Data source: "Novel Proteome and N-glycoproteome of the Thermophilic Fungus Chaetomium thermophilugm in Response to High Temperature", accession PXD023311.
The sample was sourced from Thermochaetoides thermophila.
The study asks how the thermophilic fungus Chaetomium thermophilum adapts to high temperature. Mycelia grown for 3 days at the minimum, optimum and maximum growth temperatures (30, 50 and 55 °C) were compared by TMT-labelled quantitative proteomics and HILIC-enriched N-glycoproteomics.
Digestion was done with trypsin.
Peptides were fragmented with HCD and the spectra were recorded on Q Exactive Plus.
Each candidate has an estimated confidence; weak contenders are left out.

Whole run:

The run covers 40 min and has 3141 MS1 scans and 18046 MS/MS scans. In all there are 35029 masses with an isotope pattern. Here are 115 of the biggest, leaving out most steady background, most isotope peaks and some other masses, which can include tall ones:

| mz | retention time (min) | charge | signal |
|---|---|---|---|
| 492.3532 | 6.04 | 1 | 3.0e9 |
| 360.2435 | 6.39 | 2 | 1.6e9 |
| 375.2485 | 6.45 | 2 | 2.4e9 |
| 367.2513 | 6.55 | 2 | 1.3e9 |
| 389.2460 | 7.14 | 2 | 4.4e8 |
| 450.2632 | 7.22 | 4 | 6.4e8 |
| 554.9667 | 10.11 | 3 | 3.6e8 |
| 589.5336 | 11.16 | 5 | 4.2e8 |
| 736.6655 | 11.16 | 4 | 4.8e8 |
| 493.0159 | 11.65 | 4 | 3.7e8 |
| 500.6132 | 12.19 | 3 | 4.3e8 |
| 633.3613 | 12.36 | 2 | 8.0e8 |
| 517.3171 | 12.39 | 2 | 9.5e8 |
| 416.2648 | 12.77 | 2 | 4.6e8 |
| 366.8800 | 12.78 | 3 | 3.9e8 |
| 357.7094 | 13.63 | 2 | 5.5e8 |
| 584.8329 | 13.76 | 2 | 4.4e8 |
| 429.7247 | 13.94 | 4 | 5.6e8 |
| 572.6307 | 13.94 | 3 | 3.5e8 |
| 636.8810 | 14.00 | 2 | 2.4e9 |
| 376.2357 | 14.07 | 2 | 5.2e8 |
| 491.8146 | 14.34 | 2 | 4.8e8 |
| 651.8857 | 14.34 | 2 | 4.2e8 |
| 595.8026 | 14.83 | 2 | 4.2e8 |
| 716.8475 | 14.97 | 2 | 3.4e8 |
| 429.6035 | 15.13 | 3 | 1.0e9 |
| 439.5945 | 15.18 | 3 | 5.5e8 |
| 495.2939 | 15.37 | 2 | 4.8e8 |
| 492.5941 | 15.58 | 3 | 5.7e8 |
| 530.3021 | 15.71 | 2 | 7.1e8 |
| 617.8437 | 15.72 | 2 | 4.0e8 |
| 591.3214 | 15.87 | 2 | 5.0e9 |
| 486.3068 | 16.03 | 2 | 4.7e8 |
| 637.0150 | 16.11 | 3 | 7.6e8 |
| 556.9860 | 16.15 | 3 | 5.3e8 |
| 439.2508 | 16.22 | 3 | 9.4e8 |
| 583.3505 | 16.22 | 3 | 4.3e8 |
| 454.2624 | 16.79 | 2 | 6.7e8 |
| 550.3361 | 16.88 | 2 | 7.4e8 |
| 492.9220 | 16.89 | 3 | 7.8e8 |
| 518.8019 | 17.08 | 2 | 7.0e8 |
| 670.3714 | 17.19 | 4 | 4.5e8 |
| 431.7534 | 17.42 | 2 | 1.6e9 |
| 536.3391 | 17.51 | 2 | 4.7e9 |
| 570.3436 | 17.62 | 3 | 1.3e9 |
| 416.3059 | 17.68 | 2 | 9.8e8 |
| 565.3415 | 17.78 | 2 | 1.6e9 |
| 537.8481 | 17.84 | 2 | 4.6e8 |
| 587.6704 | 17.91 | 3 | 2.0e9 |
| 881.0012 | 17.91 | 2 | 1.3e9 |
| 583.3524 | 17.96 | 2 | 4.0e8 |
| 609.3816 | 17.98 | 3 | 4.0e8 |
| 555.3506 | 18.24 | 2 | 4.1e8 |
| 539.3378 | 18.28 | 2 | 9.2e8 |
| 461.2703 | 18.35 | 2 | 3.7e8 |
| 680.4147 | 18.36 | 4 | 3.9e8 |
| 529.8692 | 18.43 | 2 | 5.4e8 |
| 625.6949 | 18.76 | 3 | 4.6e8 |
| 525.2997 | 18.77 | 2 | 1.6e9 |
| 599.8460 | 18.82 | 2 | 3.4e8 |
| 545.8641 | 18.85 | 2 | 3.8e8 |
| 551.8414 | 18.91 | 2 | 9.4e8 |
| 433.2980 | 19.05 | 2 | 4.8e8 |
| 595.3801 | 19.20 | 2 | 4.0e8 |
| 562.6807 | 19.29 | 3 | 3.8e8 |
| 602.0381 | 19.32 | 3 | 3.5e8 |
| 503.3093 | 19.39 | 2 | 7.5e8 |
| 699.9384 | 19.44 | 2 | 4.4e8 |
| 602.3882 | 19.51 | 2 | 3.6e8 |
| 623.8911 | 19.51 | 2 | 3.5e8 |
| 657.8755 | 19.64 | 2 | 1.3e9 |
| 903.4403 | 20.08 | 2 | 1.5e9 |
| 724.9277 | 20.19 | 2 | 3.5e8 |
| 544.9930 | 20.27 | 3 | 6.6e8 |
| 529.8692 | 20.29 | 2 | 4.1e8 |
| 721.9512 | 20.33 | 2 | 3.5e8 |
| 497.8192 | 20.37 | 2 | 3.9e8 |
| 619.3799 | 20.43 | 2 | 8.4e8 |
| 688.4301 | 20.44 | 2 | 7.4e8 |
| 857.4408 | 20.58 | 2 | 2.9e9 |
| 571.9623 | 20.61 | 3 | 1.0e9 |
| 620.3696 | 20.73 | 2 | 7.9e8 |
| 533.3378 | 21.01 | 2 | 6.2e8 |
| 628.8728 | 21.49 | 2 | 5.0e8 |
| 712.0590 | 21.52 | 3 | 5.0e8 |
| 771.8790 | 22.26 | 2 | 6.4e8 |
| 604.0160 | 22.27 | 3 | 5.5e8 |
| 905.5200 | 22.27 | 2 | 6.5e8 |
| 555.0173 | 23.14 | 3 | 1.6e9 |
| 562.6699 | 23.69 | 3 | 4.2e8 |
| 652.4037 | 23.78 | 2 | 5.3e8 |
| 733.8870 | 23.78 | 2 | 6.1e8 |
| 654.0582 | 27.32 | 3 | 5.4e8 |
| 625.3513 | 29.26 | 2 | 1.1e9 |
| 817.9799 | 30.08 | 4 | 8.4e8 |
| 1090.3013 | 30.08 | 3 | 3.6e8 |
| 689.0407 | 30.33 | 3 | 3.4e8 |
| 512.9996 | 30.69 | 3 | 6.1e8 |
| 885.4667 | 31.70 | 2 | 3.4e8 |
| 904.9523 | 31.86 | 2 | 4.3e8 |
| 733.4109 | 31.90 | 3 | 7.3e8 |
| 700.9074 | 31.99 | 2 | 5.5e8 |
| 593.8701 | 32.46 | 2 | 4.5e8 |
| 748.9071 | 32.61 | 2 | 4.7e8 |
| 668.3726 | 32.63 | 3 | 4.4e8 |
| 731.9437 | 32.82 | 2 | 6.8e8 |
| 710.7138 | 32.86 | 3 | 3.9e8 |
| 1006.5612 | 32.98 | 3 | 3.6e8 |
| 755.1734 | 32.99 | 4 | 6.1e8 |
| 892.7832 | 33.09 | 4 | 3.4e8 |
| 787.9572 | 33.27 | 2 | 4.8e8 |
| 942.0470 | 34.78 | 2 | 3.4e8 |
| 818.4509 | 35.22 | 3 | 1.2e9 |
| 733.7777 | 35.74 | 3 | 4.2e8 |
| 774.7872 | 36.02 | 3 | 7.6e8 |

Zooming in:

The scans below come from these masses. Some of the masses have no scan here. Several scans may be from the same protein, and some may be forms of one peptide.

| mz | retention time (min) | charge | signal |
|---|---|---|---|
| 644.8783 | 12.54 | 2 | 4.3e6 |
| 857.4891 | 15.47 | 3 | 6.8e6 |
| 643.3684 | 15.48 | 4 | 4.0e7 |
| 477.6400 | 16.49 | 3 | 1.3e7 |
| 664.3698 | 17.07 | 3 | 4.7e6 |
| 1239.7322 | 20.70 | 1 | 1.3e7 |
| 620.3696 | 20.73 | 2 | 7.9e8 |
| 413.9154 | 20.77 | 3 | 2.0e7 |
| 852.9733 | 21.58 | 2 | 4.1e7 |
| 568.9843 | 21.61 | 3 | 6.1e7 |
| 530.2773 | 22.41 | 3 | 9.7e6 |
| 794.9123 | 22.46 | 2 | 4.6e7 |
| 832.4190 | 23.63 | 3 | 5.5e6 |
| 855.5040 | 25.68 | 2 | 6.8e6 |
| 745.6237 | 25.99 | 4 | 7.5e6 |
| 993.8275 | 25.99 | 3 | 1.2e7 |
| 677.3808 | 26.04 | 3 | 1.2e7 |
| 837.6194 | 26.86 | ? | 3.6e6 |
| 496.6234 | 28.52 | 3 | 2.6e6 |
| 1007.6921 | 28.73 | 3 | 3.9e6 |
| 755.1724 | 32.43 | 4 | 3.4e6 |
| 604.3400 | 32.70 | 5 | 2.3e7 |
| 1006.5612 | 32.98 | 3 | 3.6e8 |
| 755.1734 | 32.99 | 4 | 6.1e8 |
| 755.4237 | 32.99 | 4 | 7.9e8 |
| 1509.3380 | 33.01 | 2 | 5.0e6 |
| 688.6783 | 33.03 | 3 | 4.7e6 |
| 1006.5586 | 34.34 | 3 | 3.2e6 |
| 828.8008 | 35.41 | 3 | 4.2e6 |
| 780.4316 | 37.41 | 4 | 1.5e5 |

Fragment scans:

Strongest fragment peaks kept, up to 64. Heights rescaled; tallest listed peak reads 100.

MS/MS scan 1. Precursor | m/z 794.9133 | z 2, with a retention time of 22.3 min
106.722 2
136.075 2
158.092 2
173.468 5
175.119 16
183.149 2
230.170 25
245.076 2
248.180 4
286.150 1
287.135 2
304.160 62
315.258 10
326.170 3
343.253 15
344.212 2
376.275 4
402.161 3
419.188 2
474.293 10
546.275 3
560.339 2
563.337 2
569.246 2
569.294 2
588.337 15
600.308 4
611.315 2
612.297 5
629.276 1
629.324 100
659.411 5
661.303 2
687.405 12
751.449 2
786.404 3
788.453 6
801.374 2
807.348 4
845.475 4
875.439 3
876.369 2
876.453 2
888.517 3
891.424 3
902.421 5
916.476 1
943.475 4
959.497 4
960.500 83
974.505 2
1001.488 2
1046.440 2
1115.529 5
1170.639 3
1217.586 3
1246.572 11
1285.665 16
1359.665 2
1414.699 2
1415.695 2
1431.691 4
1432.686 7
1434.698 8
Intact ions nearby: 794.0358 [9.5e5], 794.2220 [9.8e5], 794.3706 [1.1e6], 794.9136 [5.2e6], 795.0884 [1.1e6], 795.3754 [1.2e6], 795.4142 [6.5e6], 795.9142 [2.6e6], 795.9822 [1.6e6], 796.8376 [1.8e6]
Ions assigned: 158.09 y1-NH3, 175.12 y1, 230.17 cleaved tag, 245.08 int. DE, 286.15 y2-H2O, 287.14 y2-NH3, 304.16 y2, 315.26 a1, 326.17 int. DPI, 343.25 b1, 402.16 y3-NH3, 419.19 y3, 474.29 b2, 560.34 a3, 588.34 b3, 611.32 y5-H2O, 612.30 y5-NH3, 629.32 y5, 659.41 a4, 687.41 b4, 786.40 precursor-NH3++, 788.45 b5, 801.37 y7, 845.48 b6, 902.42 y8, 943.48 b7-NH3, 960.50 b7, 1001.49 y9, 1115.53 y10, 1170.64 b9, 1246.57 y11, 1285.67 b10, 1414.70 b11, 1415.70 b11 M+1
Peptide: [+229.1629]-IMNVTGDPIDER
P(correct): 99%
Could also be: none close
Source protein: ATP synthase subunit beta (CTHT_0006240, G0RYC9, Chaetomium thermophilum)

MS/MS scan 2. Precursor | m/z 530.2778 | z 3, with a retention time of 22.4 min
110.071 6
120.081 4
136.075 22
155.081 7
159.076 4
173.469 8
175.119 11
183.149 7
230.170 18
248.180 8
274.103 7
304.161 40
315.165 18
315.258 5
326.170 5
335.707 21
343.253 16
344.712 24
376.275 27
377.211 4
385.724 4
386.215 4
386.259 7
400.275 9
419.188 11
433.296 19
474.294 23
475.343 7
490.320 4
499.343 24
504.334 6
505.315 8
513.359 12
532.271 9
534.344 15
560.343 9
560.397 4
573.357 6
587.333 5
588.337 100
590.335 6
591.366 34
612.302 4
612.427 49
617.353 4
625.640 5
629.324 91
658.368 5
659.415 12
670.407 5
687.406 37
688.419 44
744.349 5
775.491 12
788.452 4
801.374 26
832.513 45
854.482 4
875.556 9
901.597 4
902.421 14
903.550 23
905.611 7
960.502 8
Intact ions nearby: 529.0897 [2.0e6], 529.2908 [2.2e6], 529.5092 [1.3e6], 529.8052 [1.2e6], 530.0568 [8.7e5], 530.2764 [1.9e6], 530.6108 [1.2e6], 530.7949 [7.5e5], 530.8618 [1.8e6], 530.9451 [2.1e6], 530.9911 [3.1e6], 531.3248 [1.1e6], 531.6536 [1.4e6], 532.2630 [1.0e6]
Same neutral mass as scan 1, at another charge and at about the same time. Shared peaks include scan 1's b5, b7, y1, y2, y3, y5, y7 and y8.
Ions assigned: 159.08 int. TG, 175.12 y1, 230.17 cleaved tag, 274.10 int. TGD, 304.16 y2, 315.17 y5++, 315.26 a1, 326.17 int. DPI, 343.25 b1, 419.19 y3, 474.29 b2, 532.27 y4, 560.34 a3, 588.34 b3, 612.30 y5-NH3, 629.32 y5, 659.42 a4, 687.41 b4, 744.35 y6, 788.45 b5, 801.37 y7, 902.42 y8, 960.50 b7
Peptide: [+229.1629]-IMNVTGDPIDER
P(correct): 99%
Could also be: none close
Source protein: ATP synthase subunit beta (CTHT_0006240, G0RYC9, Chaetomium thermophilum)

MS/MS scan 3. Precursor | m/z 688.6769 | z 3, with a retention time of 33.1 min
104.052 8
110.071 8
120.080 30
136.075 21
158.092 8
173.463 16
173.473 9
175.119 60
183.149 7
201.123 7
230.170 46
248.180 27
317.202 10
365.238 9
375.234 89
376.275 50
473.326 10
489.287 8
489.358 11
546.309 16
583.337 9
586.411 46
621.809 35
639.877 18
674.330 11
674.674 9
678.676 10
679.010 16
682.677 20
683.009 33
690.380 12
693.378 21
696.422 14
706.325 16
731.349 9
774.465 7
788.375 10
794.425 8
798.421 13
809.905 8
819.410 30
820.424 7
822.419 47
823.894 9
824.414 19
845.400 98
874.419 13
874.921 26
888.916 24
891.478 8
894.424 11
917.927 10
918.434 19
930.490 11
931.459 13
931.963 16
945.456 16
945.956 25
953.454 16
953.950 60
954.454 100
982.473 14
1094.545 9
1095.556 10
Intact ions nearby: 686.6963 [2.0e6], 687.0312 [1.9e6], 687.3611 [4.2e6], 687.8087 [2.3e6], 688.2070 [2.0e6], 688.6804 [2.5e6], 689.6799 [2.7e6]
Ions assigned: nothing assigned
Peptide: not identified

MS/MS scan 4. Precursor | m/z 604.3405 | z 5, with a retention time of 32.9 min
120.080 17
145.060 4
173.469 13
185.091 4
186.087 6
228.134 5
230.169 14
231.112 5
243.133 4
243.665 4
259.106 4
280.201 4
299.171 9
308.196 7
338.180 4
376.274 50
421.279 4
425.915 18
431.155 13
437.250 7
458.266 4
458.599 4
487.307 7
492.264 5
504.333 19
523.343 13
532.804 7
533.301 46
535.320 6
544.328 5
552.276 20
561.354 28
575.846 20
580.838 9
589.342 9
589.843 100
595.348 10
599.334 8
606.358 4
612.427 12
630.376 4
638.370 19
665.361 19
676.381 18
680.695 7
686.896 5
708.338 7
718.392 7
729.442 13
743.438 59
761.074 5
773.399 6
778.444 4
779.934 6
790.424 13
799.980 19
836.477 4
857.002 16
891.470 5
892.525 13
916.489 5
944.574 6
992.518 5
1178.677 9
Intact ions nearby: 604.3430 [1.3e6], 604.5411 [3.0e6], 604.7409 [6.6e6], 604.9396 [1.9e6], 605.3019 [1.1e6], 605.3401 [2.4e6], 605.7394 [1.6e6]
Ions assigned: 120.08 imm. F, 186.09 int. NA, 228.13 int. LN, 230.17 cleaved tag, 243.13 int. LE, 299.17 int. LNA, 308.20 int. LPP, 376.27 y1, 421.28 int. LPPI, 487.31 y2-NH3, 492.26 b2, 504.33 y2, 533.30 b5++, 535.32 int. PPILN, 544.33 y3-NH3, 552.28 y8-H2O++, 561.35 y3, 580.84 b6-H2O++, 589.84 b6++, 606.36 int. PPILNA, 638.37 b7++, 676.38 y4, 686.90 b8++, 708.34 b4, 743.44 b9++, 773.40 y5-NH3, 790.42 y5, 799.98 b10++, 857.00 b11++, 891.47 y6, 892.53 b12++, 992.52 y7, 1178.68 b6
Peptide: [+229.1629]-FDTDK[+229.1629]LPPILNALETTNN[+0.9840]GQK[+229.1629]
P(correct): 99%
Could also be: none close
Source protein: ATP synthase subunit beta (CTHT_0006240, G0RYC9, Chaetomium thermophilum)

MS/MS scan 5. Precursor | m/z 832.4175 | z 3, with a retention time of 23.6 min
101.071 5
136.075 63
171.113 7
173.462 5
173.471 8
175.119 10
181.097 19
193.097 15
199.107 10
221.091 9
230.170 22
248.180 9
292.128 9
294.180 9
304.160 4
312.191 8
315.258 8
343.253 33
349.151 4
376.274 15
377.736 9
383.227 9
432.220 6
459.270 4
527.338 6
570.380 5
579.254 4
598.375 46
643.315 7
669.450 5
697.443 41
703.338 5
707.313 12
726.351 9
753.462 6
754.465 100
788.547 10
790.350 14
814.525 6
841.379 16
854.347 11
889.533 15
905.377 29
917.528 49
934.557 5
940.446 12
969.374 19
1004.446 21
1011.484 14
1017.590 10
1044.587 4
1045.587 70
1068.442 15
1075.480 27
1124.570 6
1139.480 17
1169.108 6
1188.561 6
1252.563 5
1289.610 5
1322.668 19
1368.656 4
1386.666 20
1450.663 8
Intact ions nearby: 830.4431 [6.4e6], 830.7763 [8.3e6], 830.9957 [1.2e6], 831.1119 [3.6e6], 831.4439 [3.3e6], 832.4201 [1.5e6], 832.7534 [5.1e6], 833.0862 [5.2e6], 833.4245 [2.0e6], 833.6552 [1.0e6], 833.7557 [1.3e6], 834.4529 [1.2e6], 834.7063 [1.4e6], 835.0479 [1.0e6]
Ions assigned: 101.07 imm. Q, 136.08 imm. Y, 171.11 int. AV, 175.12 y1, 181.10 int. PT-H2O, 193.10 int. GY-CO, 199.11 int. PT, 221.09 int. GY, 230.17 cleaved tag, 292.13 int. YQ, 294.18 int. PTL-H2O, 304.16 y2, 312.19 int. PTL, 315.26 a1, 343.25 b1, 349.15 int. GYQ, 383.23 int. PTLA, 432.22 y3, 527.34 b3, 570.38 a4, 579.25 y4, 598.38 b4, 643.32 y6-CH4SO, 669.45 a5, 697.44 b5, 707.31 y6, 754.47 b6, 790.35 y7-CH4SO, 854.35 y7, 889.53 a7, 905.38 y8-CH4SO, 917.53 b7, 969.37 y8, 1004.45 y9-CH4SO, 1017.59 a8, 1045.59 b8, 1068.44 y9, 1075.48 y10-CH4SO, 1139.48 y10, 1188.56 y11-CH4SO, 1252.56 y11, 1289.61 y12-CH4SO, 1386.67 y13-CH4SO, 1450.66 y13
Peptide: [+229.1629]-IPSAVGYQPTLAVDM[+15.9949]GAM[+15.9949]QER
P(correct): 99%
Could also be: none close
Source protein: ATP synthase subunit beta (CTHT_0006240, G0RYC9, Chaetomium thermophilum)

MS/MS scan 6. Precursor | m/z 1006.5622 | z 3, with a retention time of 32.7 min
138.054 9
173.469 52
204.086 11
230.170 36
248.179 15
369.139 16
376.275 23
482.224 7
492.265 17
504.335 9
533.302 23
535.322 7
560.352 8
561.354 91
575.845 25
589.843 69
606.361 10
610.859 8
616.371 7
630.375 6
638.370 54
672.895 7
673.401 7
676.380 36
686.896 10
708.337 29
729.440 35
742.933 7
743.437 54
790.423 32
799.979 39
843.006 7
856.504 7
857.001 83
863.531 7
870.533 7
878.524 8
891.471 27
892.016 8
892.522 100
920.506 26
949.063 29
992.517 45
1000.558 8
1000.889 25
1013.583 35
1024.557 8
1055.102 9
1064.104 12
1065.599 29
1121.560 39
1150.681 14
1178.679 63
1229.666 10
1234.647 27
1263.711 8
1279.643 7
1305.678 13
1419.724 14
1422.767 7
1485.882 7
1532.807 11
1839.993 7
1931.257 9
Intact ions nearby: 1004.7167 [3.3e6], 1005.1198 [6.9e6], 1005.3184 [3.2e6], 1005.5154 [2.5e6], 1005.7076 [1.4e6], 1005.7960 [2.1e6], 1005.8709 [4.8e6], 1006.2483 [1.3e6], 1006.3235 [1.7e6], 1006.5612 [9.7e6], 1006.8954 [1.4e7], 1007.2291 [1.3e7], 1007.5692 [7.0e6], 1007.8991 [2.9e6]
The same neutral mass as scan 4, in a different charge state and at about the same time. Recurring here: scan 4's b12++, y1, y2, y3, y4, y5, y6 and y7.
Ions assigned: 230.17 cleaved tag, 376.28 y1, 492.27 b2, 504.34 y2, 533.30 b5++, 535.32 int. PPILN, 561.35 y3, 589.84 b6++, 606.36 int. PPILNA, 638.37 b7++, 676.38 y4, 686.90 b8++, 708.34 b4, 743.44 b9++, 790.42 y5, 799.98 b10++, 857.00 b11++, 891.47 y6, 892.52 b12++, 920.51 y15++, 949.06 b13++, 992.52 y7, 1000.56 precursor-H2O+++, 1000.89 precursor-NH3+++, 1013.58 b14++, 1055.10 b15-H2O++, 1064.10 b15++, 1065.60 b5, 1121.56 y8, 1150.68 a6, 1178.68 b6, 1234.65 y9, 1263.71 y19++, 1305.68 y10, 1419.72 y11, 1532.81 y12, 1839.99 y15
Peptide: [+229.1629]-FDTDK[+229.1629]LPPILNALETTNN[+0.9840]GQK[+229.1629]
P(correct): 99%
Could also be: none close
Source protein: ATP synthase subunit beta (CTHT_0006240, G0RYC9, Chaetomium thermophilum)

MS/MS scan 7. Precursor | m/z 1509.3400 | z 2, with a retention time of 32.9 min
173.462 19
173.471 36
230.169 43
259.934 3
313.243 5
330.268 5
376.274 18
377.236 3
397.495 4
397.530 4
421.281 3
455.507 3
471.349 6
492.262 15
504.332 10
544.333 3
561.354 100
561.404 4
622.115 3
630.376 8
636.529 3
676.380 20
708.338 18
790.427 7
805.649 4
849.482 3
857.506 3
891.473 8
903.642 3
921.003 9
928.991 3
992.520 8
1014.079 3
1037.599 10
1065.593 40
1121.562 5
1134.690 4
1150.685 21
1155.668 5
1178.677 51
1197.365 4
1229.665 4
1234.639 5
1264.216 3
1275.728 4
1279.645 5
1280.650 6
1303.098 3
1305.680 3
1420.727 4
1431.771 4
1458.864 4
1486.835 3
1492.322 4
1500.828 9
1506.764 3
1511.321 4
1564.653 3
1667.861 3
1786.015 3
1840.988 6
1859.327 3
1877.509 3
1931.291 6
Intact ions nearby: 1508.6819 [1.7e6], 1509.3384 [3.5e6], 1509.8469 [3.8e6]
The same neutral mass as scan 4, in a different charge state and at about the same time. Recurring here: scan 4's b6, y1, y2, y3, y4, y5, y6 and y7.
Ions assigned: 230.17 cleaved tag, 376.27 y1, 377.24 b1, 421.28 int. LPPI, 471.35 int. K[+229.1629]L, 492.26 b2, 504.33 y2, 544.33 y3-NH3, 561.35 y3, 676.38 y4, 708.34 b4, 790.43 y5, 891.47 y6, 992.52 y7, 1037.60 a5, 1065.59 b5, 1121.56 y8, 1150.69 a6, 1155.67 y17++, 1178.68 b6, 1234.64 y9, 1275.73 b7, 1305.68 y10, 1500.83 precursor-NH3++
Peptide: [+229.1629]-FDTDK[+229.1629]LPPILNALETTNN[+0.9840]GQK[+229.1629]
P(correct): 99%
Could also be: none close
Source protein: ATP synthase subunit beta (CTHT_0006240, G0RYC9, Chaetomium thermophilum)

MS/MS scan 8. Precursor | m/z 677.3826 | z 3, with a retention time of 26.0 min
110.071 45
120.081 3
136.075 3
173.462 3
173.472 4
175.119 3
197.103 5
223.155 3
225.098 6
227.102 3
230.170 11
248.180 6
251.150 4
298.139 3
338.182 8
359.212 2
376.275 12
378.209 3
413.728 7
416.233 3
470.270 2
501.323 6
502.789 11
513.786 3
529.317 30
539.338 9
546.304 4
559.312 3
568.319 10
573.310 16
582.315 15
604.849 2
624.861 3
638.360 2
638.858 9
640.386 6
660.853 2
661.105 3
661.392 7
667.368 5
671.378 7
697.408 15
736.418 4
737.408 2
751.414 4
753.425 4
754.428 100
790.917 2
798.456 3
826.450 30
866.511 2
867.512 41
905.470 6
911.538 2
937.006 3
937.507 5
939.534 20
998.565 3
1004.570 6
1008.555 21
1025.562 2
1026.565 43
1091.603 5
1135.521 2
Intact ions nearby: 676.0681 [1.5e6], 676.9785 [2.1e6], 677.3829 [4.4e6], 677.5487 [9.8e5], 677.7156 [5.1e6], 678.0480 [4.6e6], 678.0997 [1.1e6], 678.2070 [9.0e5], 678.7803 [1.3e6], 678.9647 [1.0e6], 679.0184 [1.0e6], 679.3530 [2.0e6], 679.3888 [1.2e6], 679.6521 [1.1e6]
Ions assigned: 110.07 imm. H, 136.08 imm. Y, 197.10 int. SH-CO, 223.16 int. HL-CO, 225.10 int. SH, 227.10 int. PE, 230.17 cleaved tag, 251.15 int. HL, 298.14 int. PEA, 338.18 int. LSH, 359.21 b1, 376.28 y1, 416.23 b2, 501.32 a3, 502.79 y7++, 529.32 b3, 539.34 y2, 546.30 y8++, 573.31 b9-H2O++, 582.32 b9++, 638.36 y10++, 638.86 b10++, 640.39 y3, 667.37 b11++, 671.38 precursor-H2O+++, 697.41 y4, 736.42 y5-H2O, 737.41 b5-H2O, 751.41 y12++, 754.43 y5, 798.46 a6, 826.45 b6, 867.51 y6, 911.54 a7, 939.53 b7, 998.57 a8, 1004.57 y7, 1008.56 b8-H2O, 1026.57 b8, 1091.60 y8
Peptide: [+229.1629]-EGIPEALSHLGGTYK[+229.1629]
P(correct): 99%
Could also be: none close
Source protein: D-2-hydroxyglutarate dehydrogenase, mitochondrial (CTHT_0069840, G0SHF5, Chaetomium thermophilum)

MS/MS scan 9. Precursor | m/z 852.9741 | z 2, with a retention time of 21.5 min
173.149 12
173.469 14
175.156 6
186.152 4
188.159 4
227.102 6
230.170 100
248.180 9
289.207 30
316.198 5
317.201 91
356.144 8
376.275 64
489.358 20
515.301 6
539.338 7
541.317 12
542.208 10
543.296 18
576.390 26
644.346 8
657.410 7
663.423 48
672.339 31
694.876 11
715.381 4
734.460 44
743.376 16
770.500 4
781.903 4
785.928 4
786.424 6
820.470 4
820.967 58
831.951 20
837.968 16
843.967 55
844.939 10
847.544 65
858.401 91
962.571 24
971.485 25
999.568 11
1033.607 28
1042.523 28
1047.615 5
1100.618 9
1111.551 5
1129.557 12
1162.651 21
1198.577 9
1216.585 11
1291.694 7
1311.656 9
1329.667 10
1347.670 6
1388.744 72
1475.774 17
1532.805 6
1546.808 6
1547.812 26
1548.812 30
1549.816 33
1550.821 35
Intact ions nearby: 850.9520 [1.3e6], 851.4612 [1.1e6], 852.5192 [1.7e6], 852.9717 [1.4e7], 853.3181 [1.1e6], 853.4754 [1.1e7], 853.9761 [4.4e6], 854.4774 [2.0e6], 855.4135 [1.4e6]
Ions assigned: 227.10 int. PE, 230.17 cleaved tag, 289.21 a1, 317.20 b1, 356.14 int. PEE, 376.28 y1, 489.36 y2, 515.30 a3, 542.21 int. PEEAD, 543.30 b3, 576.39 y3, 644.35 a4, 663.42 y4, 672.34 b4, 694.88 y11++, 715.38 a5, 734.46 y5, 743.38 b5, 843.97 precursor-H2O++, 847.54 y6, 858.40 b6, 962.57 y7, 971.49 b7, 1033.61 y8, 1042.52 b8, 1111.55 b9-H2O, 1129.56 b9, 1162.65 y9, 1198.58 b10-H2O, 1216.59 b10, 1291.69 y10, 1311.66 b11-H2O, 1329.67 b11, 1388.74 y11
Peptide: [+229.1629]-SPEEADLASSLK[+229.1629]
P(correct): 99%
Could also be: none close
Source protein: Putative carbohydrate binding protein (CTHT_0054770, G0SBU0, Chaetomium thermophilum)

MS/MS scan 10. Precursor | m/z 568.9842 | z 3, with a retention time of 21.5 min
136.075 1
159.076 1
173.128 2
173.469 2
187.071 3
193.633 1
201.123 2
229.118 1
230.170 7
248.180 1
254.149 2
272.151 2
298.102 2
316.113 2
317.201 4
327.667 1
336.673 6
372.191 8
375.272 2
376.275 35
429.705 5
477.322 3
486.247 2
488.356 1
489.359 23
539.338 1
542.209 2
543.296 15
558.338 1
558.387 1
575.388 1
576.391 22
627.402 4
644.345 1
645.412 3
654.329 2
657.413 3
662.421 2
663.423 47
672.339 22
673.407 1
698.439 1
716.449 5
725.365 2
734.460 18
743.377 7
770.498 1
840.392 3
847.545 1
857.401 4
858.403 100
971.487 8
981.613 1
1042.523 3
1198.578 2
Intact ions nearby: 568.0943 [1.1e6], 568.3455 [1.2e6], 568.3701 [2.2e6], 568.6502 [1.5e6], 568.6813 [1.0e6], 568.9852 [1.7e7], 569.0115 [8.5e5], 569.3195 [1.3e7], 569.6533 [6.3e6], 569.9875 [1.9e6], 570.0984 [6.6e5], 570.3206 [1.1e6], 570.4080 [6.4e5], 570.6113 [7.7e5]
Same neutral mass as scan 9, at another charge and at about the same time. Recurring here: scan 9's b7, b8, y1, y2, y3, y4, y5 and y6.
Ions assigned: 159.08 int. AS, 173.13 int. SL-CO, 187.07 int. AD, 201.12 int. SL, 229.12 int. DL, 230.17 cleaved tag, 298.10 int. EAD-H2O, 316.11 int. EAD, 317.20 b1, 376.28 y1, 489.36 y2, 542.21 int. PEEAD, 543.30 b3, 576.39 y3, 644.35 a4, 645.41 y4-H2O, 654.33 b4-H2O, 663.42 y4, 672.34 b4, 716.45 y5-H2O, 725.37 b5-H2O, 734.46 y5, 743.38 b5, 840.39 b6-H2O, 847.55 y6, 858.40 b6, 971.49 b7, 1042.52 b8, 1198.58 b10-H2O
Peptide: [+229.1629]-SPEEADLASSLK[+229.1629]
P(correct): 99%
Could also be: none close
Source protein: Putative carbohydrate binding protein (CTHT_0054770, G0SBU0, Chaetomium thermophilum)

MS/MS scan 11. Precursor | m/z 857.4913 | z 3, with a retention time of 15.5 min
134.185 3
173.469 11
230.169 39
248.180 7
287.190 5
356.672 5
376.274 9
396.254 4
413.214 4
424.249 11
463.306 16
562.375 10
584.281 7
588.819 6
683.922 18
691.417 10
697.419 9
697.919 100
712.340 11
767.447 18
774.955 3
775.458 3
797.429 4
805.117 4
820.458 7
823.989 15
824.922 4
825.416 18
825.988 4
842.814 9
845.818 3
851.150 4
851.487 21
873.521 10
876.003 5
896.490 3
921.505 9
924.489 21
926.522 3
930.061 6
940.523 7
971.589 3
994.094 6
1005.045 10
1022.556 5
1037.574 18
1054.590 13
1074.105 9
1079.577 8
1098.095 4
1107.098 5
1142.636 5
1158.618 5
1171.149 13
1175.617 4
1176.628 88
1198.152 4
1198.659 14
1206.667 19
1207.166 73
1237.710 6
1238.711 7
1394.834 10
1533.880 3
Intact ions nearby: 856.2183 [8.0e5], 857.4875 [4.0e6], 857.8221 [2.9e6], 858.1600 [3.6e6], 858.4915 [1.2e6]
Ions assigned: 230.17 cleaved tag, 287.19 b1, 356.67 b4++, 376.27 y1, 396.25 a2, 413.21 b5++, 424.25 b2, 463.31 y2, 562.38 y3, 584.28 b3, 588.82 y9++, 691.42 y4, 697.92 b8++, 712.34 b4, 767.45 y10++, 774.96 b10++, 775.46 b10++ M+1, 797.43 a5, 820.46 y5, 823.99 y11++, 825.42 b5, 851.49 precursor-H2O+++, 873.52 y12++, 876.00 b12++, 896.49 a6, 921.51 y6, 924.49 b6, 930.06 y13++, 940.52 b13++, 994.09 y14++, 1005.05 b14++, 1022.56 y7, 1037.57 b7, 1074.11 y15++, 1079.58 y8, 1098.10 b16++, 1142.64 y16++, 1158.62 y9-H2O, 1176.63 y9, 1394.83 b8, 1533.88 y10
Peptide: [+229.1629]-GHC[+57.0215]QLVLK[+229.1629]PGTTEEVSK[+229.1629]
P(correct): 99%
Could also be: none close
Source protein: D-2-hydroxyglutarate dehydrogenase, mitochondrial (CTHT_0069840, G0SHF5, Chaetomium thermophilum)

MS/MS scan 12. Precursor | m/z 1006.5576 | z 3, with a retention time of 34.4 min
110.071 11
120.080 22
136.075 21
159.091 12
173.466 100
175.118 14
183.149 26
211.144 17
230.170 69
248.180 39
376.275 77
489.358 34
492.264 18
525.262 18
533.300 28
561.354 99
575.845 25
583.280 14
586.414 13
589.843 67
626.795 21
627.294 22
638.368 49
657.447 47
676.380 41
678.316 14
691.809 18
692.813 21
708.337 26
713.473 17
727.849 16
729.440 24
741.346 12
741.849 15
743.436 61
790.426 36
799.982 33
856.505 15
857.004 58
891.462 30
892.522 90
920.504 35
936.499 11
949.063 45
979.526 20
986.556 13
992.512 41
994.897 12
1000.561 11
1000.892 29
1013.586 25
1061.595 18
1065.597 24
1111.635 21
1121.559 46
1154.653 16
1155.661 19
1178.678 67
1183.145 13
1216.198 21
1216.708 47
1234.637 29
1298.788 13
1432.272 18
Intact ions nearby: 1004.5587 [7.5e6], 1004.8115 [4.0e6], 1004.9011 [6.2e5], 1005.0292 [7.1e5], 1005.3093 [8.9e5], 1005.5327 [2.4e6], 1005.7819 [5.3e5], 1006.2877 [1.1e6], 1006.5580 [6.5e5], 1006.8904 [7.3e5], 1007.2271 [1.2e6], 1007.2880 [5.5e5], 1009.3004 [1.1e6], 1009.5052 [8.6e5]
Same precursor as scan 6, but 2 min later. Shared peaks include that scan's y3, y4, y5, y6, y7, y8, y9 and y15++.
Ions assigned: 120.08 imm. F, 183.15 int. LP-CO, 211.14 int. LP, 230.17 cleaved tag, 376.28 y1, 492.26 b2, 533.30 b5++, 561.35 y3, 589.84 b6++, 638.37 b7++, 676.38 y4, 708.34 b4, 743.44 b9++, 790.43 y5, 799.98 b10++, 857.00 b11++, 891.46 y6, 892.52 b12++, 920.50 y15++, 949.06 b13++, 992.51 y7, 1000.56 precursor-H2O+++, 1000.89 precursor-NH3+++, 1013.59 b14++, 1065.60 b5, 1121.56 y8, 1155.66 y17++, 1178.68 b6, 1234.64 y9
Peptide: [+229.1629]-FDTDK[+229.1629]LPPILNALETTNN[+0.9840]GQK[+229.1629]
P(correct): 99%
Could also be: none close
Source protein: ATP synthase subunit beta (CTHT_0006240, G0RYC9, Chaetomium thermophilum)

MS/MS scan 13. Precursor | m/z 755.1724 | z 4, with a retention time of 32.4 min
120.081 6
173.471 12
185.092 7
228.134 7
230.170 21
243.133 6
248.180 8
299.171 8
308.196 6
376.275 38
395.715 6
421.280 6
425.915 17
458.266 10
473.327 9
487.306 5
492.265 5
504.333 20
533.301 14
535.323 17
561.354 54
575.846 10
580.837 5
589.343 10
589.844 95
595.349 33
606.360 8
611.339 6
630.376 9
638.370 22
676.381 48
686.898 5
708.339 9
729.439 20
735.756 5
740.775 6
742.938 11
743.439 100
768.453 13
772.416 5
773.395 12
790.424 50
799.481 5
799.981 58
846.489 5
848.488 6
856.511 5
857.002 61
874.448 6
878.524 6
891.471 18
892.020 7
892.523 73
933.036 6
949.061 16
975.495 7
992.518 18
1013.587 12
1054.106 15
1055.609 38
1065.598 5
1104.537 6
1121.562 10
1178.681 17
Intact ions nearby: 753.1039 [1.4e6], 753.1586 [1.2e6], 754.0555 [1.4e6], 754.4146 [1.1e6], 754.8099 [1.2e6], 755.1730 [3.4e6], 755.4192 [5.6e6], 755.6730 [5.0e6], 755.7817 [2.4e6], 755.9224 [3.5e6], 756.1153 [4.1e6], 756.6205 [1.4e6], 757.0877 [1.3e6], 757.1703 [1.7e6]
Same neutral mass as scan 6, at another charge and at about the same time. Recurring here: that scan's y1, y2, y3, y4, y5, y6, y7 and y8.
Ions assigned: 120.08 imm. F, 228.13 int. LN, 230.17 cleaved tag, 243.13 int. LE, 299.17 int. LNA, 308.20 int. LPP, 376.28 y1, 395.72 y5++, 421.28 int. LPPI, 487.31 y2-NH3, 492.27 b2, 504.33 y2, 533.30 b5++, 535.32 int. PPILN, 561.35 y3, 580.84 b6-H2O++, 589.84 b6++, 606.36 int. PPILNA, 638.37 b7++, 676.38 y4, 686.90 b8++, 708.34 b4, 743.44 b9++, 773.40 y5-NH3, 790.42 y5, 799.98 b10++, 848.49 b11-NH3++, 857.00 b11++, 874.45 y6-NH3, 891.47 y6, 892.52 b12++, 949.06 b13++, 975.50 y7-NH3, 992.52 y7, 1013.59 b14++, 1065.60 b5, 1104.54 y8-NH3, 1121.56 y8, 1178.68 b6
Peptide: [+229.1629]-FDTDK[+229.1629]LPPILNALETTNN[+0.9840]GQK[+229.1629]
P(correct): 99%
Could also be: none close
Source protein: ATP synthase subunit beta (CTHT_0006240, G0RYC9, Chaetomium thermophilum)

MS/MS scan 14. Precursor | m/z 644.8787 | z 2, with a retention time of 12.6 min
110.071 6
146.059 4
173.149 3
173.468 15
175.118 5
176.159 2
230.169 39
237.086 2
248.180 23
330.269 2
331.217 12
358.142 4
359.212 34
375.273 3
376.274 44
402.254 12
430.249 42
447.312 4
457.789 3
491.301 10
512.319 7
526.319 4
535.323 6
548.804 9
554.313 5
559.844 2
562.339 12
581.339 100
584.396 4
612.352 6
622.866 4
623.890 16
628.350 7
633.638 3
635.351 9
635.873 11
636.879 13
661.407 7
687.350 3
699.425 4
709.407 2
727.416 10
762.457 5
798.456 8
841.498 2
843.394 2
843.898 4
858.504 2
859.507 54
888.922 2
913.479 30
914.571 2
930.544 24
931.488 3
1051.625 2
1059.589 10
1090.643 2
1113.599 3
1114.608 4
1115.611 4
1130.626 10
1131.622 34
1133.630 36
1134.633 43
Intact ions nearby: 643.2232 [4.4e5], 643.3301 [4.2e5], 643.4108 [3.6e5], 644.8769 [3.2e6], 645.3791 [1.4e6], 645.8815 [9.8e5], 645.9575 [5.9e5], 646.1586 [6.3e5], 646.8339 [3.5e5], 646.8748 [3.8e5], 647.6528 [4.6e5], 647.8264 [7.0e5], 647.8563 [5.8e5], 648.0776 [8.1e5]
Ions assigned: 230.17 cleaved tag, 331.22 a1, 359.21 b1, 376.27 y1, 402.25 a2, 430.25 b2, 491.30 y2, 562.34 y3, 628.35 b4, 635.87 precursor-H2O++, 661.41 y4, 699.43 a5, 709.41 b5-H2O, 727.42 b5, 762.46 y5, 798.46 b6, 841.50 y6-H2O, 859.51 y6, 913.48 b7, 930.54 y7
Peptide: [+229.1629]-EAPTVADK[+229.1629]
P(correct): 99%
Could also be: none close
Source protein: MIOS-like alpha-solenoid domain-containing protein (CTHT_0025440, G0S5Z2, Chaetomium thermophilum)

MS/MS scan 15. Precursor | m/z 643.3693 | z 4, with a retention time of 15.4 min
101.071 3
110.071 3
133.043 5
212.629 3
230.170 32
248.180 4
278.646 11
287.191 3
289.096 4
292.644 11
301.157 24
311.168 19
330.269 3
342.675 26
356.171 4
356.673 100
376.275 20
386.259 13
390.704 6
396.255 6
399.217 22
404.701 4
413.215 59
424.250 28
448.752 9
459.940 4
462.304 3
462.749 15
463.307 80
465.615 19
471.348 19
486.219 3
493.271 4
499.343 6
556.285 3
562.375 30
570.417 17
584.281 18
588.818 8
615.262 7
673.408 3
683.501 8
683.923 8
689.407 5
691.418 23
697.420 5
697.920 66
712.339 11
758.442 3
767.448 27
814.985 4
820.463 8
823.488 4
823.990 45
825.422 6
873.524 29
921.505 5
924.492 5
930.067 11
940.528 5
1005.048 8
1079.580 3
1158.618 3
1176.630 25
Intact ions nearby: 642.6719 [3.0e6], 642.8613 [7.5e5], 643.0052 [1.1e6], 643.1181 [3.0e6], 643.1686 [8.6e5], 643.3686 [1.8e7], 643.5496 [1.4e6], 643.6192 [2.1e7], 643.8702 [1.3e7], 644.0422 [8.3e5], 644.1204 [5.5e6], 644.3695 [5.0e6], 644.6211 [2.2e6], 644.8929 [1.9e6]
Same neutral mass as scan 11, in a different charge state and at about the same time. The peaks in common include that scan's y6, y8, y9, y9++, y10++, y11++, y12++ and y13++.
Ions assigned: 101.07 imm. Q, 110.07 imm. H, 133.04 imm. C(cam), 212.63 b2++, 230.17 cleaved tag, 287.19 b1, 289.10 int. C[+57.0215]Q, 292.64 b3++, 356.67 b4++, 376.28 y1, 396.26 a2, 404.70 b5-NH3++, 413.22 b5++, 424.25 b2, 462.75 b6++, 463.31 y2, 465.62 b8+++, 471.35 int. LK[+229.1629], 486.22 int. PGTTE, 556.29 a3, 562.38 y3, 570.42 int. VLK[+229.1629], 584.28 b3, 588.82 y9++, 615.26 int. PGTTEE, 673.41 y4-H2O, 683.50 int. LVLK[+229.1629], 689.41 b8-NH3++, 691.42 y4, 697.92 b8++, 712.34 b4, 758.44 y10-H2O++, 767.45 y10++, 814.99 y11-H2O++, 820.46 y5, 823.99 y11++, 825.42 b5, 873.52 y12++, 921.51 y6, 924.49 b6, 930.07 y13++, 940.53 b13++, 1005.05 b14++, 1079.58 y8, 1158.62 y9-H2O, 1176.63 y9
Peptide: [+229.1629]-GHC[+57.0215]QLVLK[+229.1629]PGTTEEVSK[+229.1629]
P(correct): 99%
Could also be: none close
Source protein: D-2-hydroxyglutarate dehydrogenase, mitochondrial (CTHT_0069840, G0SHF5, Chaetomium thermophilum)

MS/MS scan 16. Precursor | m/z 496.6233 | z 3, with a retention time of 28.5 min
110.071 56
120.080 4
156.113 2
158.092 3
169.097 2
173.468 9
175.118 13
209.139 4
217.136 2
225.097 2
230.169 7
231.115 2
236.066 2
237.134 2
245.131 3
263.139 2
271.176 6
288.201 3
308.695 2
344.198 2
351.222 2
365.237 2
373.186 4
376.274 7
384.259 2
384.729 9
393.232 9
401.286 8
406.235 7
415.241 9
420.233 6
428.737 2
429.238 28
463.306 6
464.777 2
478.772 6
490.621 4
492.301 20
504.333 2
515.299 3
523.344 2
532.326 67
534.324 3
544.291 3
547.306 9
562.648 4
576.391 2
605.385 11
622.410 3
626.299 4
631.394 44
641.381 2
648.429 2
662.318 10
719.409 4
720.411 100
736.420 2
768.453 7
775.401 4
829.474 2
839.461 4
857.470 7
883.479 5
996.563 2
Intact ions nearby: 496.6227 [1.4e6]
Ions assigned: 110.07 imm. H, 158.09 y1-NH3, 175.12 y1, 209.14 int. HV-CO, 217.14 int. ML-CO, 230.17 cleaved tag, 231.12 int. VM, 237.13 int. HV, 245.13 int. ML, 271.18 y2-NH3, 288.20 y2, 344.20 int. VML, 365.24 a1, 384.26 y3-NH3, 384.73 y6++, 393.23 b1, 401.29 y3, 420.23 b5-H2O++, 429.24 b5++, 478.77 b6++, 490.62 precursor-H2O+++, 492.30 b2, 515.30 y4-NH3, 532.33 y4, 544.29 b7++, 605.39 b3, 631.39 y5, 720.41 b4, 768.45 y6, 829.47 a5, 839.46 b5-H2O, 857.47 b5, 883.48 y7, 996.56 y8
Peptide: [+229.1629]-YVLDHVMLLR
P(correct): 99%
Could also be: none close
Source protein: MIOS-like alpha-solenoid domain-containing protein (CTHT_0025440, G0S5Z2, Chaetomium thermophilum)

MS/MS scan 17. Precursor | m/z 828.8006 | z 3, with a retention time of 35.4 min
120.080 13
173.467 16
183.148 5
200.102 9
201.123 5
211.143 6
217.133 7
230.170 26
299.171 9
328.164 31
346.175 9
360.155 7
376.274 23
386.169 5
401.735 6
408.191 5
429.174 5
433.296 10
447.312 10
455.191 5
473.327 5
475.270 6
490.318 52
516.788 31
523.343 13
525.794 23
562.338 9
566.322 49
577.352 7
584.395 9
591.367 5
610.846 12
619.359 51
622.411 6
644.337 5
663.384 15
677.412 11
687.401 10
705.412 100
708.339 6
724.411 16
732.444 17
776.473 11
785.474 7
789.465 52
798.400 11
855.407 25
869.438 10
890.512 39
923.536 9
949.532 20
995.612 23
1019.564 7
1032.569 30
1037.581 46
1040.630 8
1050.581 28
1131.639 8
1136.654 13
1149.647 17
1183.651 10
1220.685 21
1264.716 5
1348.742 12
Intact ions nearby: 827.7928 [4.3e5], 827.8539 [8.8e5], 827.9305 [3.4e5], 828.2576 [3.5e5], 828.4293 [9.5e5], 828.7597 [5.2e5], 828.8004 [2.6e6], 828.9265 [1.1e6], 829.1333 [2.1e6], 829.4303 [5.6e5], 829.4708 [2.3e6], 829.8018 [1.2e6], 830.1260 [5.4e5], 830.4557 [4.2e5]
Ions assigned: 120.08 imm. F, 200.10 int. AQ, 201.12 int. LS, 230.17 cleaved tag, 299.17 int. VAQ, 328.16 int. PFT-H2O, 346.18 int. PFT, 376.27 y1, 433.30 y2, 490.32 b2, 577.35 b3, 619.36 y3, 644.34 int. PFTVAQ, 677.41 a4, 687.40 b4-H2O, 705.41 b4, 732.44 y4, 789.47 y5, 890.51 y6, 949.53 b6, 1019.56 y7-H2O, 1032.57 b7-H2O, 1037.58 y7, 1050.58 b7, 1131.64 b8-H2O, 1136.65 y8, 1149.65 b8, 1220.69 b9, 1264.72 y9, 1348.74 b10
Peptide: [+229.1629]-FLSQPFTVAQVFTGIE[+57.0215]GK[+229.1629]
P(correct): 75%
Could also be: something unlisted (confidence 25%)
Source protein: ATP synthase subunit beta (CTHT_0006240, G0RYC9, Chaetomium thermophilum), if the peptide is right

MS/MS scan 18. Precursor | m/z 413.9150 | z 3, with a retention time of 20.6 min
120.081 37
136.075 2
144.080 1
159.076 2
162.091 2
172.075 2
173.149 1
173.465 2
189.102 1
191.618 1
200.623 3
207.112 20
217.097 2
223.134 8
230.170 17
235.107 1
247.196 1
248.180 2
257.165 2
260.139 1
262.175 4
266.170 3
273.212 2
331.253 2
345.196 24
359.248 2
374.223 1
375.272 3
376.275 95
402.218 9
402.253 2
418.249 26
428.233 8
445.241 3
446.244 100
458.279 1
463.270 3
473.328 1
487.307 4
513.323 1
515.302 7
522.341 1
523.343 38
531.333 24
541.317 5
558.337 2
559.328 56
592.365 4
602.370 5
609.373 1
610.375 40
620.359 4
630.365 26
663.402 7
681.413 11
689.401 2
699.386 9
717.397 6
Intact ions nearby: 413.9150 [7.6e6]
Ions assigned: 120.08 imm. F, 159.08 int. AS, 207.11 int. SF-CO, 217.10 int. SF-H2O, 230.17 cleaved tag, 235.11 int. SF, 262.18 y2++, 345.20 b1, 359.25 y1-NH3, 376.28 y1, 418.25 a2, 428.23 b2-H2O, 446.24 b2, 523.34 y2, 531.33 a3, 541.32 b3-H2O, 559.33 b3, 592.37 y3-H2O, 602.37 a4, 610.38 y3, 630.37 b4, 663.40 y4-H2O, 681.41 y4, 689.40 a5, 699.39 b5-H2O, 717.40 b5
Peptide: [+229.1629]-DTIASFK[+229.1629]
P(correct): 99%
Could also be: none close
Source protein: ATP synthase subunit beta (CTHT_0006240, G0RYC9, Chaetomium thermophilum)

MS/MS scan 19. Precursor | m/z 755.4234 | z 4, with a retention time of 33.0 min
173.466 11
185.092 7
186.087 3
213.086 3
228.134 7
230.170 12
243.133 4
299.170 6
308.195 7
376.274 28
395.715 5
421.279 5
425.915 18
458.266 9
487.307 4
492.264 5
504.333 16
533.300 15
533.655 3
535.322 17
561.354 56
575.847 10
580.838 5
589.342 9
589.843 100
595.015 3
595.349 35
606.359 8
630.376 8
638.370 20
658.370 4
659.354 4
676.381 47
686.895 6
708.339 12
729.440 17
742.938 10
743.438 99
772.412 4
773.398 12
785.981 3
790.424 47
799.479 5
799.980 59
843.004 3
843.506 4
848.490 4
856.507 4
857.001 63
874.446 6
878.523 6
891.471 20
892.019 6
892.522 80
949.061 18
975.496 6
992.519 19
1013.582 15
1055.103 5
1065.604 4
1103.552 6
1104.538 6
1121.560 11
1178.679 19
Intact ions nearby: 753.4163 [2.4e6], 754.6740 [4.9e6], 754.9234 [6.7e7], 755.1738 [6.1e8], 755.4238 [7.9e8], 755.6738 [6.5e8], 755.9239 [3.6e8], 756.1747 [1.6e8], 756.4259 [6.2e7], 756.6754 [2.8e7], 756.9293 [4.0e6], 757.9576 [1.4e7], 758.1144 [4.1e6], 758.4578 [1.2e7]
Ions assigned: 186.09 int. NA, 228.13 int. LN, 230.17 cleaved tag, 243.13 int. LE, 299.17 int. LNA, 308.20 int. LPP, 376.27 y1, 395.72 y5++, 421.28 int. LPPI, 487.31 y2-NH3, 492.26 b2, 504.33 y2, 533.30 b5++, 535.32 int. PPILN, 561.35 y3, 580.84 b6-H2O++, 589.84 b6++, 606.36 int. PPILNA, 638.37 b7++, 658.37 y4-H2O, 659.35 y4-NH3, 676.38 y4, 686.90 b8++, 708.34 b4, 743.44 b9++, 773.40 y5-NH3, 790.42 y5, 799.98 b10++, 848.49 b11-NH3++, 857.00 b11++, 874.45 y6-NH3, 891.47 y6, 892.52 b12++, 949.06 b13++, 975.50 y7-NH3, 992.52 y7, 1013.58 b14++, 1055.10 b15-H2O++, 1065.60 b5, 1103.55 y8-H2O, 1104.54 y8-NH3, 1121.56 y8, 1178.68 b6
Peptide: [+229.1629]-FDTDK[+229.1629]LPPILNALETTNN[+0.9840]GQK[+229.1629] isolated at M+1
P(correct): 90%
Could also be: none close
Source protein: ATP synthase subunit beta (CTHT_0006240, G0RYC9, Chaetomium thermophilum)

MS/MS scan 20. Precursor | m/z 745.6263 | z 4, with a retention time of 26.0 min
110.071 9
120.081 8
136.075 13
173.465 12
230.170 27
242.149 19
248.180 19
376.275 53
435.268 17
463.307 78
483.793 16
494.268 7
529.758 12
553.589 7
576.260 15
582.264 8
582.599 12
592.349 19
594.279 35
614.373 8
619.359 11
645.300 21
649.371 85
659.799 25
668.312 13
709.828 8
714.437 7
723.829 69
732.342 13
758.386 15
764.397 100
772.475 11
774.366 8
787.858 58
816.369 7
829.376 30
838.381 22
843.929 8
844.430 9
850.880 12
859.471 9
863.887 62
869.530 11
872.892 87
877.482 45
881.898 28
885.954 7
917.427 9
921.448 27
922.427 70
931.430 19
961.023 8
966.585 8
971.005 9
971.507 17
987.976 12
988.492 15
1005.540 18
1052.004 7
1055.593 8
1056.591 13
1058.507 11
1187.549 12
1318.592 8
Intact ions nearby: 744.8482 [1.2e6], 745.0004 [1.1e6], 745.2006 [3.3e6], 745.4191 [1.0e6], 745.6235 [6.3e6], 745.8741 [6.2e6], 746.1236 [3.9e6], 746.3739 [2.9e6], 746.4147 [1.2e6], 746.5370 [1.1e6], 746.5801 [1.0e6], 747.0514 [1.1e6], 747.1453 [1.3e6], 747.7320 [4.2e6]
Ions assigned: 110.07 imm. H, 136.08 imm. Y, 230.17 cleaved tag, 242.15 int. IQ, 376.28 y1, 463.31 y2, 494.27 y7-H2O++, 529.76 b7++, 592.35 y3, 594.28 b8++, 645.30 b4, 649.37 y4, 659.80 b9++, 723.83 b10++, 758.39 b5, 764.40 y5, 787.86 b11++, 829.38 b12-H2O++, 838.38 b12++, 859.47 y6-H2O, 872.89 b13-H2O++, 877.48 y6, 881.90 b13++, 921.45 b6, 922.43 b14-H2O++, 931.43 b14++, 987.98 b15++, 1005.54 y7, 1052.00 b16++, 1058.51 b7, 1187.55 b8, 1318.59 b9
Peptide: [+229.1629]-EGNDLYHEMQQTSVIQLDGESK[+229.1629]
P(correct): 99%
Could also be: none close
Source protein: ATP synthase subunit beta (CTHT_0006240, G0RYC9, Chaetomium thermophilum)

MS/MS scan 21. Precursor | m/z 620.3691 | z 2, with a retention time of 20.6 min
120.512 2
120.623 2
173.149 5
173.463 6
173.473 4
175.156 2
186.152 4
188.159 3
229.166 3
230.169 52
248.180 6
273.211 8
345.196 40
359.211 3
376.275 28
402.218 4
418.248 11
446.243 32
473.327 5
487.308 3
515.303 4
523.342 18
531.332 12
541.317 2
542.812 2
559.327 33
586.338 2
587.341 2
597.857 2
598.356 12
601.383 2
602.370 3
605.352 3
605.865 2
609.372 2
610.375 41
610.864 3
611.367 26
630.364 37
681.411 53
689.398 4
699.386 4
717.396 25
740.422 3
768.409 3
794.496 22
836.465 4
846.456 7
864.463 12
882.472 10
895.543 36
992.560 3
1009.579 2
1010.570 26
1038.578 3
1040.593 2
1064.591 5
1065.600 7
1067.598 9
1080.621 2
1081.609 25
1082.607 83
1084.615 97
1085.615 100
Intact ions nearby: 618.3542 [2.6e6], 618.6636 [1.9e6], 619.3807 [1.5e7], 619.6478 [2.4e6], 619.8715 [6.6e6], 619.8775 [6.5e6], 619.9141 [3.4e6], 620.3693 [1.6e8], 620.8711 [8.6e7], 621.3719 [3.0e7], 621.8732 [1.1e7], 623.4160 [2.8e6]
Same neutral mass as scan 18, in a different charge state and at about the same time. Recurring here: that scan's b2, b3, b4, b5, y1, y2, y3 and y4.
Ions assigned: 230.17 cleaved tag, 345.20 b1, 376.28 y1, 418.25 a2, 446.24 b2, 523.34 y2, 531.33 a3, 541.32 b3-H2O, 559.33 b3, 602.37 a4, 610.38 y3, 611.37 precursor-H2O++, 630.36 b4, 681.41 y4, 689.40 a5, 699.39 b5-H2O, 717.40 b5, 794.50 y5, 836.47 a6, 846.46 b6-H2O, 864.46 b6, 895.54 y6
Peptide: [+229.1629]-DTIASFK[+229.1629]
P(correct): 99%
Could also be: none close
Source protein: ATP synthase subunit beta (CTHT_0006240, G0RYC9, Chaetomium thermophilum)

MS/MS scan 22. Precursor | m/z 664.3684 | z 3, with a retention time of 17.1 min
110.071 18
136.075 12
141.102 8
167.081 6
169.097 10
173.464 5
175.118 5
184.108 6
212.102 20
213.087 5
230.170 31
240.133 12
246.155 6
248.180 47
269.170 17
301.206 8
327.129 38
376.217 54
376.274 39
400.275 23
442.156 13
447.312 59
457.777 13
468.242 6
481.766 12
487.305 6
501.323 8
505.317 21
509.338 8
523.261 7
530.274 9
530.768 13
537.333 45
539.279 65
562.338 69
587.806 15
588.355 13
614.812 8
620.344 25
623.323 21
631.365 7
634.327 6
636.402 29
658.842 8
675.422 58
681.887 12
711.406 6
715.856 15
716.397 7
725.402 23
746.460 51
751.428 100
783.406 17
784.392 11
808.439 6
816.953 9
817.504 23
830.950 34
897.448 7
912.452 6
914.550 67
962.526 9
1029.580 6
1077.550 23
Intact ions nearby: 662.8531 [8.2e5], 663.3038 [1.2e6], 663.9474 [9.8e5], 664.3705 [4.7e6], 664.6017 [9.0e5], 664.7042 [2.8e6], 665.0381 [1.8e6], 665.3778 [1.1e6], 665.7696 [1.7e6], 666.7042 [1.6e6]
Ions assigned: 110.07 imm. H, 141.10 int. PA-CO, 169.10 int. PA, 184.11 int. PN-CO, 212.10 int. PN, 213.09 int. DP, 230.17 cleaved tag, 240.13 int. PAA, 269.17 b3++, 301.21 b1, 327.13 int. DPN, 376.22 b5++, 376.27 y1, 400.28 b2, 442.16 int. DPND, 447.31 y2, 457.78 y7++, 468.24 int. PAALD, 481.77 b7++, 509.34 a3, 530.27 b8-H2O++, 530.77 b8-NH3++, 537.33 b3, 539.28 b8++, 562.34 y3, 587.81 b9++, 614.81 b10-NH3++, 623.32 b10++, 636.40 b4, 658.84 b11++, 675.42 y4, 746.46 y5, 751.43 b5, 817.50 y6, 914.55 y7, 962.53 b7, 1029.58 y8, 1077.55 b8
Peptide: [+229.1629]-AVHVDPNDPAALDAK[+229.1629]
P(correct): 99%
Could also be: none close
Source protein: MIOS-like alpha-solenoid domain-containing protein (CTHT_0025440, G0S5Z2, Chaetomium thermophilum)

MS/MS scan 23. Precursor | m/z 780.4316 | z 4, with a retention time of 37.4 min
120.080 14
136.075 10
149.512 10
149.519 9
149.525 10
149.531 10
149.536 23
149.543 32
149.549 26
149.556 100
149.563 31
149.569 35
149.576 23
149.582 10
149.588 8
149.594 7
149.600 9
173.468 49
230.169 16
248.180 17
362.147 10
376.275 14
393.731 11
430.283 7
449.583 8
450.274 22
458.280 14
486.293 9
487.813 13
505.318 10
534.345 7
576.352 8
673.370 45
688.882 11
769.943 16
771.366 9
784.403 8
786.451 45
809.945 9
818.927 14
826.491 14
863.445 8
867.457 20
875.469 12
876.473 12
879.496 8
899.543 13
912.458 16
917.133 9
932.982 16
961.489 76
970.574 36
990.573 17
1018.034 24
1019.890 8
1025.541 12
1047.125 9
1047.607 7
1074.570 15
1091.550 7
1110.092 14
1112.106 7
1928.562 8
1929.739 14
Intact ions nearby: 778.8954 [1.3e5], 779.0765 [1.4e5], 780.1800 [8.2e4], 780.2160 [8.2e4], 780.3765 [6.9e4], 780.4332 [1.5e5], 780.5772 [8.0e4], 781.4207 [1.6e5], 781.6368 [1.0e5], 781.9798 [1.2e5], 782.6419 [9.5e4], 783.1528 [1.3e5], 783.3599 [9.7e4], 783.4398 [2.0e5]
Ions assigned: 230.17 cleaved tag, 430.28 b2, 487.81 y6++, 673.37 b4, 688.88 y10++, 786.45 b5, 809.95 y12++, 867.46 y13++, 899.54 b6, 932.98 y14++, 961.49 y15++, 970.57 b7, 1018.03 y16++, 1074.57 y17++, 1110.09 y18++
Peptide: [+229.1629]-SLQDIIAILGMDELSEADK[+229.1629]LTVER isolated at M+1
P(correct): 99%
Could also be: none close
Source protein: ATP synthase subunit beta (CTHT_0006240, G0RYC9, Chaetomium thermophilum)

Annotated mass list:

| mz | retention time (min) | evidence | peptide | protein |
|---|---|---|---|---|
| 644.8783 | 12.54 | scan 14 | [+229.1629]-EAPTVADK[+229.1629] | MIOS-like alpha-solenoid domain-containing protein (G0S5Z2) |
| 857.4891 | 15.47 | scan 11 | [+229.1629]-GHC[+57.0215]QLVLK[+229.1629]PGTTEEVSK[+229.1629] | D-2-hydroxyglutarate dehydrogenase, mitochondrial (G0SHF5) |
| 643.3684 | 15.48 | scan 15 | [+229.1629]-GHC[+57.0215]QLVLK[+229.1629]PGTTEEVSK[+229.1629] | D-2-hydroxyglutarate dehydrogenase, mitochondrial (G0SHF5) |
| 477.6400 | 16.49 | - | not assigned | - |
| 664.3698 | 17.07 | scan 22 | [+229.1629]-AVHVDPNDPAALDAK[+229.1629] | MIOS-like alpha-solenoid domain-containing protein (G0S5Z2) |
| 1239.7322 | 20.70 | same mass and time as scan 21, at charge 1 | [+229.1629]-DTIASFK[+229.1629] | ATP synthase subunit beta (G0RYC9) |
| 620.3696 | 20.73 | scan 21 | [+229.1629]-DTIASFK[+229.1629] | ATP synthase subunit beta (G0RYC9) |
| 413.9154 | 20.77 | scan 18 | [+229.1629]-DTIASFK[+229.1629] | ATP synthase subunit beta (G0RYC9) |
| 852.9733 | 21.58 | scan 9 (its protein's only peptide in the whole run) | [+229.1629]-SPEEADLASSLK[+229.1629] | Putative carbohydrate binding protein (G0SBU0) (rests on one peptide) |
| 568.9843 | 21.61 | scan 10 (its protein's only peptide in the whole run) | [+229.1629]-SPEEADLASSLK[+229.1629] | Putative carbohydrate binding protein (G0SBU0) (rests on one peptide) |
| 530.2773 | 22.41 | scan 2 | [+229.1629]-IMNVTGDPIDER | ATP synthase subunit beta (G0RYC9) |
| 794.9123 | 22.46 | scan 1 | [+229.1629]-IMNVTGDPIDER | ATP synthase subunit beta (G0RYC9) |
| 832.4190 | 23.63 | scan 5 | [+229.1629]-IPSAVGYQPTLAVDM[+15.9949]GAM[+15.9949]QER | ATP synthase subunit beta (G0RYC9) |
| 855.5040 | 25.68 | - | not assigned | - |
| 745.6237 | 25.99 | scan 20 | [+229.1629]-EGNDLYHEMQQTSVIQLDGESK[+229.1629] | ATP synthase subunit beta (G0RYC9) |
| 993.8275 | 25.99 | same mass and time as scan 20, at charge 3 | [+229.1629]-EGNDLYHEMQQTSVIQLDGESK[+229.1629] | ATP synthase subunit beta (G0RYC9) |
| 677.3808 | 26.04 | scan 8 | [+229.1629]-EGIPEALSHLGGTYK[+229.1629] | D-2-hydroxyglutarate dehydrogenase, mitochondrial (G0SHF5) |
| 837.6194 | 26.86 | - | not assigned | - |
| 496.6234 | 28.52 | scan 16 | [+229.1629]-YVLDHVMLLR | MIOS-like alpha-solenoid domain-containing protein (G0S5Z2) |
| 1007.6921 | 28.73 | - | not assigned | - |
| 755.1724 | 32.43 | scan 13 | [+229.1629]-FDTDK[+229.1629]LPPILNALETTNN[+0.9840]GQK[+229.1629] | ATP synthase subunit beta (G0RYC9) |
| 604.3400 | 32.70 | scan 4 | [+229.1629]-FDTDK[+229.1629]LPPILNALETTNN[+0.9840]GQK[+229.1629] | ATP synthase subunit beta (G0RYC9) |
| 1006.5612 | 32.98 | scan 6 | [+229.1629]-FDTDK[+229.1629]LPPILNALETTNN[+0.9840]GQK[+229.1629] | ATP synthase subunit beta (G0RYC9) |
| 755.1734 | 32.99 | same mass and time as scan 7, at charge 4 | [+229.1629]-FDTDK[+229.1629]LPPILNALETTNN[+0.9840]GQK[+229.1629] | ATP synthase subunit beta (G0RYC9) |
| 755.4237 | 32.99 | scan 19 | [+229.1629]-FDTDK[+229.1629]LPPILNALETTNN[+0.9840]GQK[+229.1629] isolated at M+1 | ATP synthase subunit beta (G0RYC9) |
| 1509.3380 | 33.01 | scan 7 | [+229.1629]-FDTDK[+229.1629]LPPILNALETTNN[+0.9840]GQK[+229.1629] | ATP synthase subunit beta (G0RYC9) |
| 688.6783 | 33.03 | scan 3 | not assigned | - |
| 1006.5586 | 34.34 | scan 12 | [+229.1629]-FDTDK[+229.1629]LPPILNALETTNN[+0.9840]GQK[+229.1629] | ATP synthase subunit beta (G0RYC9) |
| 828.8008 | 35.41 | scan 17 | [+229.1629]-FLSQPFTVAQVFTGIE[+57.0215]GK[+229.1629] (uncertain) | ATP synthase subunit beta (G0RYC9), if the peptide is right |
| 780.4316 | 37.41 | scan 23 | [+229.1629]-SLQDIIAILGMDELSEADK[+229.1629]LTVER isolated at M+1 | ATP synthase subunit beta (G0RYC9) |

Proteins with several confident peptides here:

- Scans 1, 2, 4, 5, 6, 7, 12, 13, 18, 19, 20, 21 and 23: 6 peptides of ATP synthase subunit beta (CTHT_0006240, G0RYC9, Chaetomium thermophilum). These scans cover residues 67-87, 137-148, 235-256, 317-337, 425-448 and 478-484 of its 524 residues. Scan 17 may belong here too.
- Scans 8, 11 and 15: 2 peptides of D-2-hydroxyglutarate dehydrogenase, mitochondrial (CTHT_0069840, G0SHF5, Chaetomium thermophilum). These scans cover residues 122-138 and 412-426 of its 545 residues.
- Scans 14, 16 and 22: 3 peptides of MIOS-like alpha-solenoid domain-containing protein (CTHT_0025440, G0S5Z2, Chaetomium thermophilum). These scans cover residues 269-283, 480-487 and 531-540 of its 1022 residues.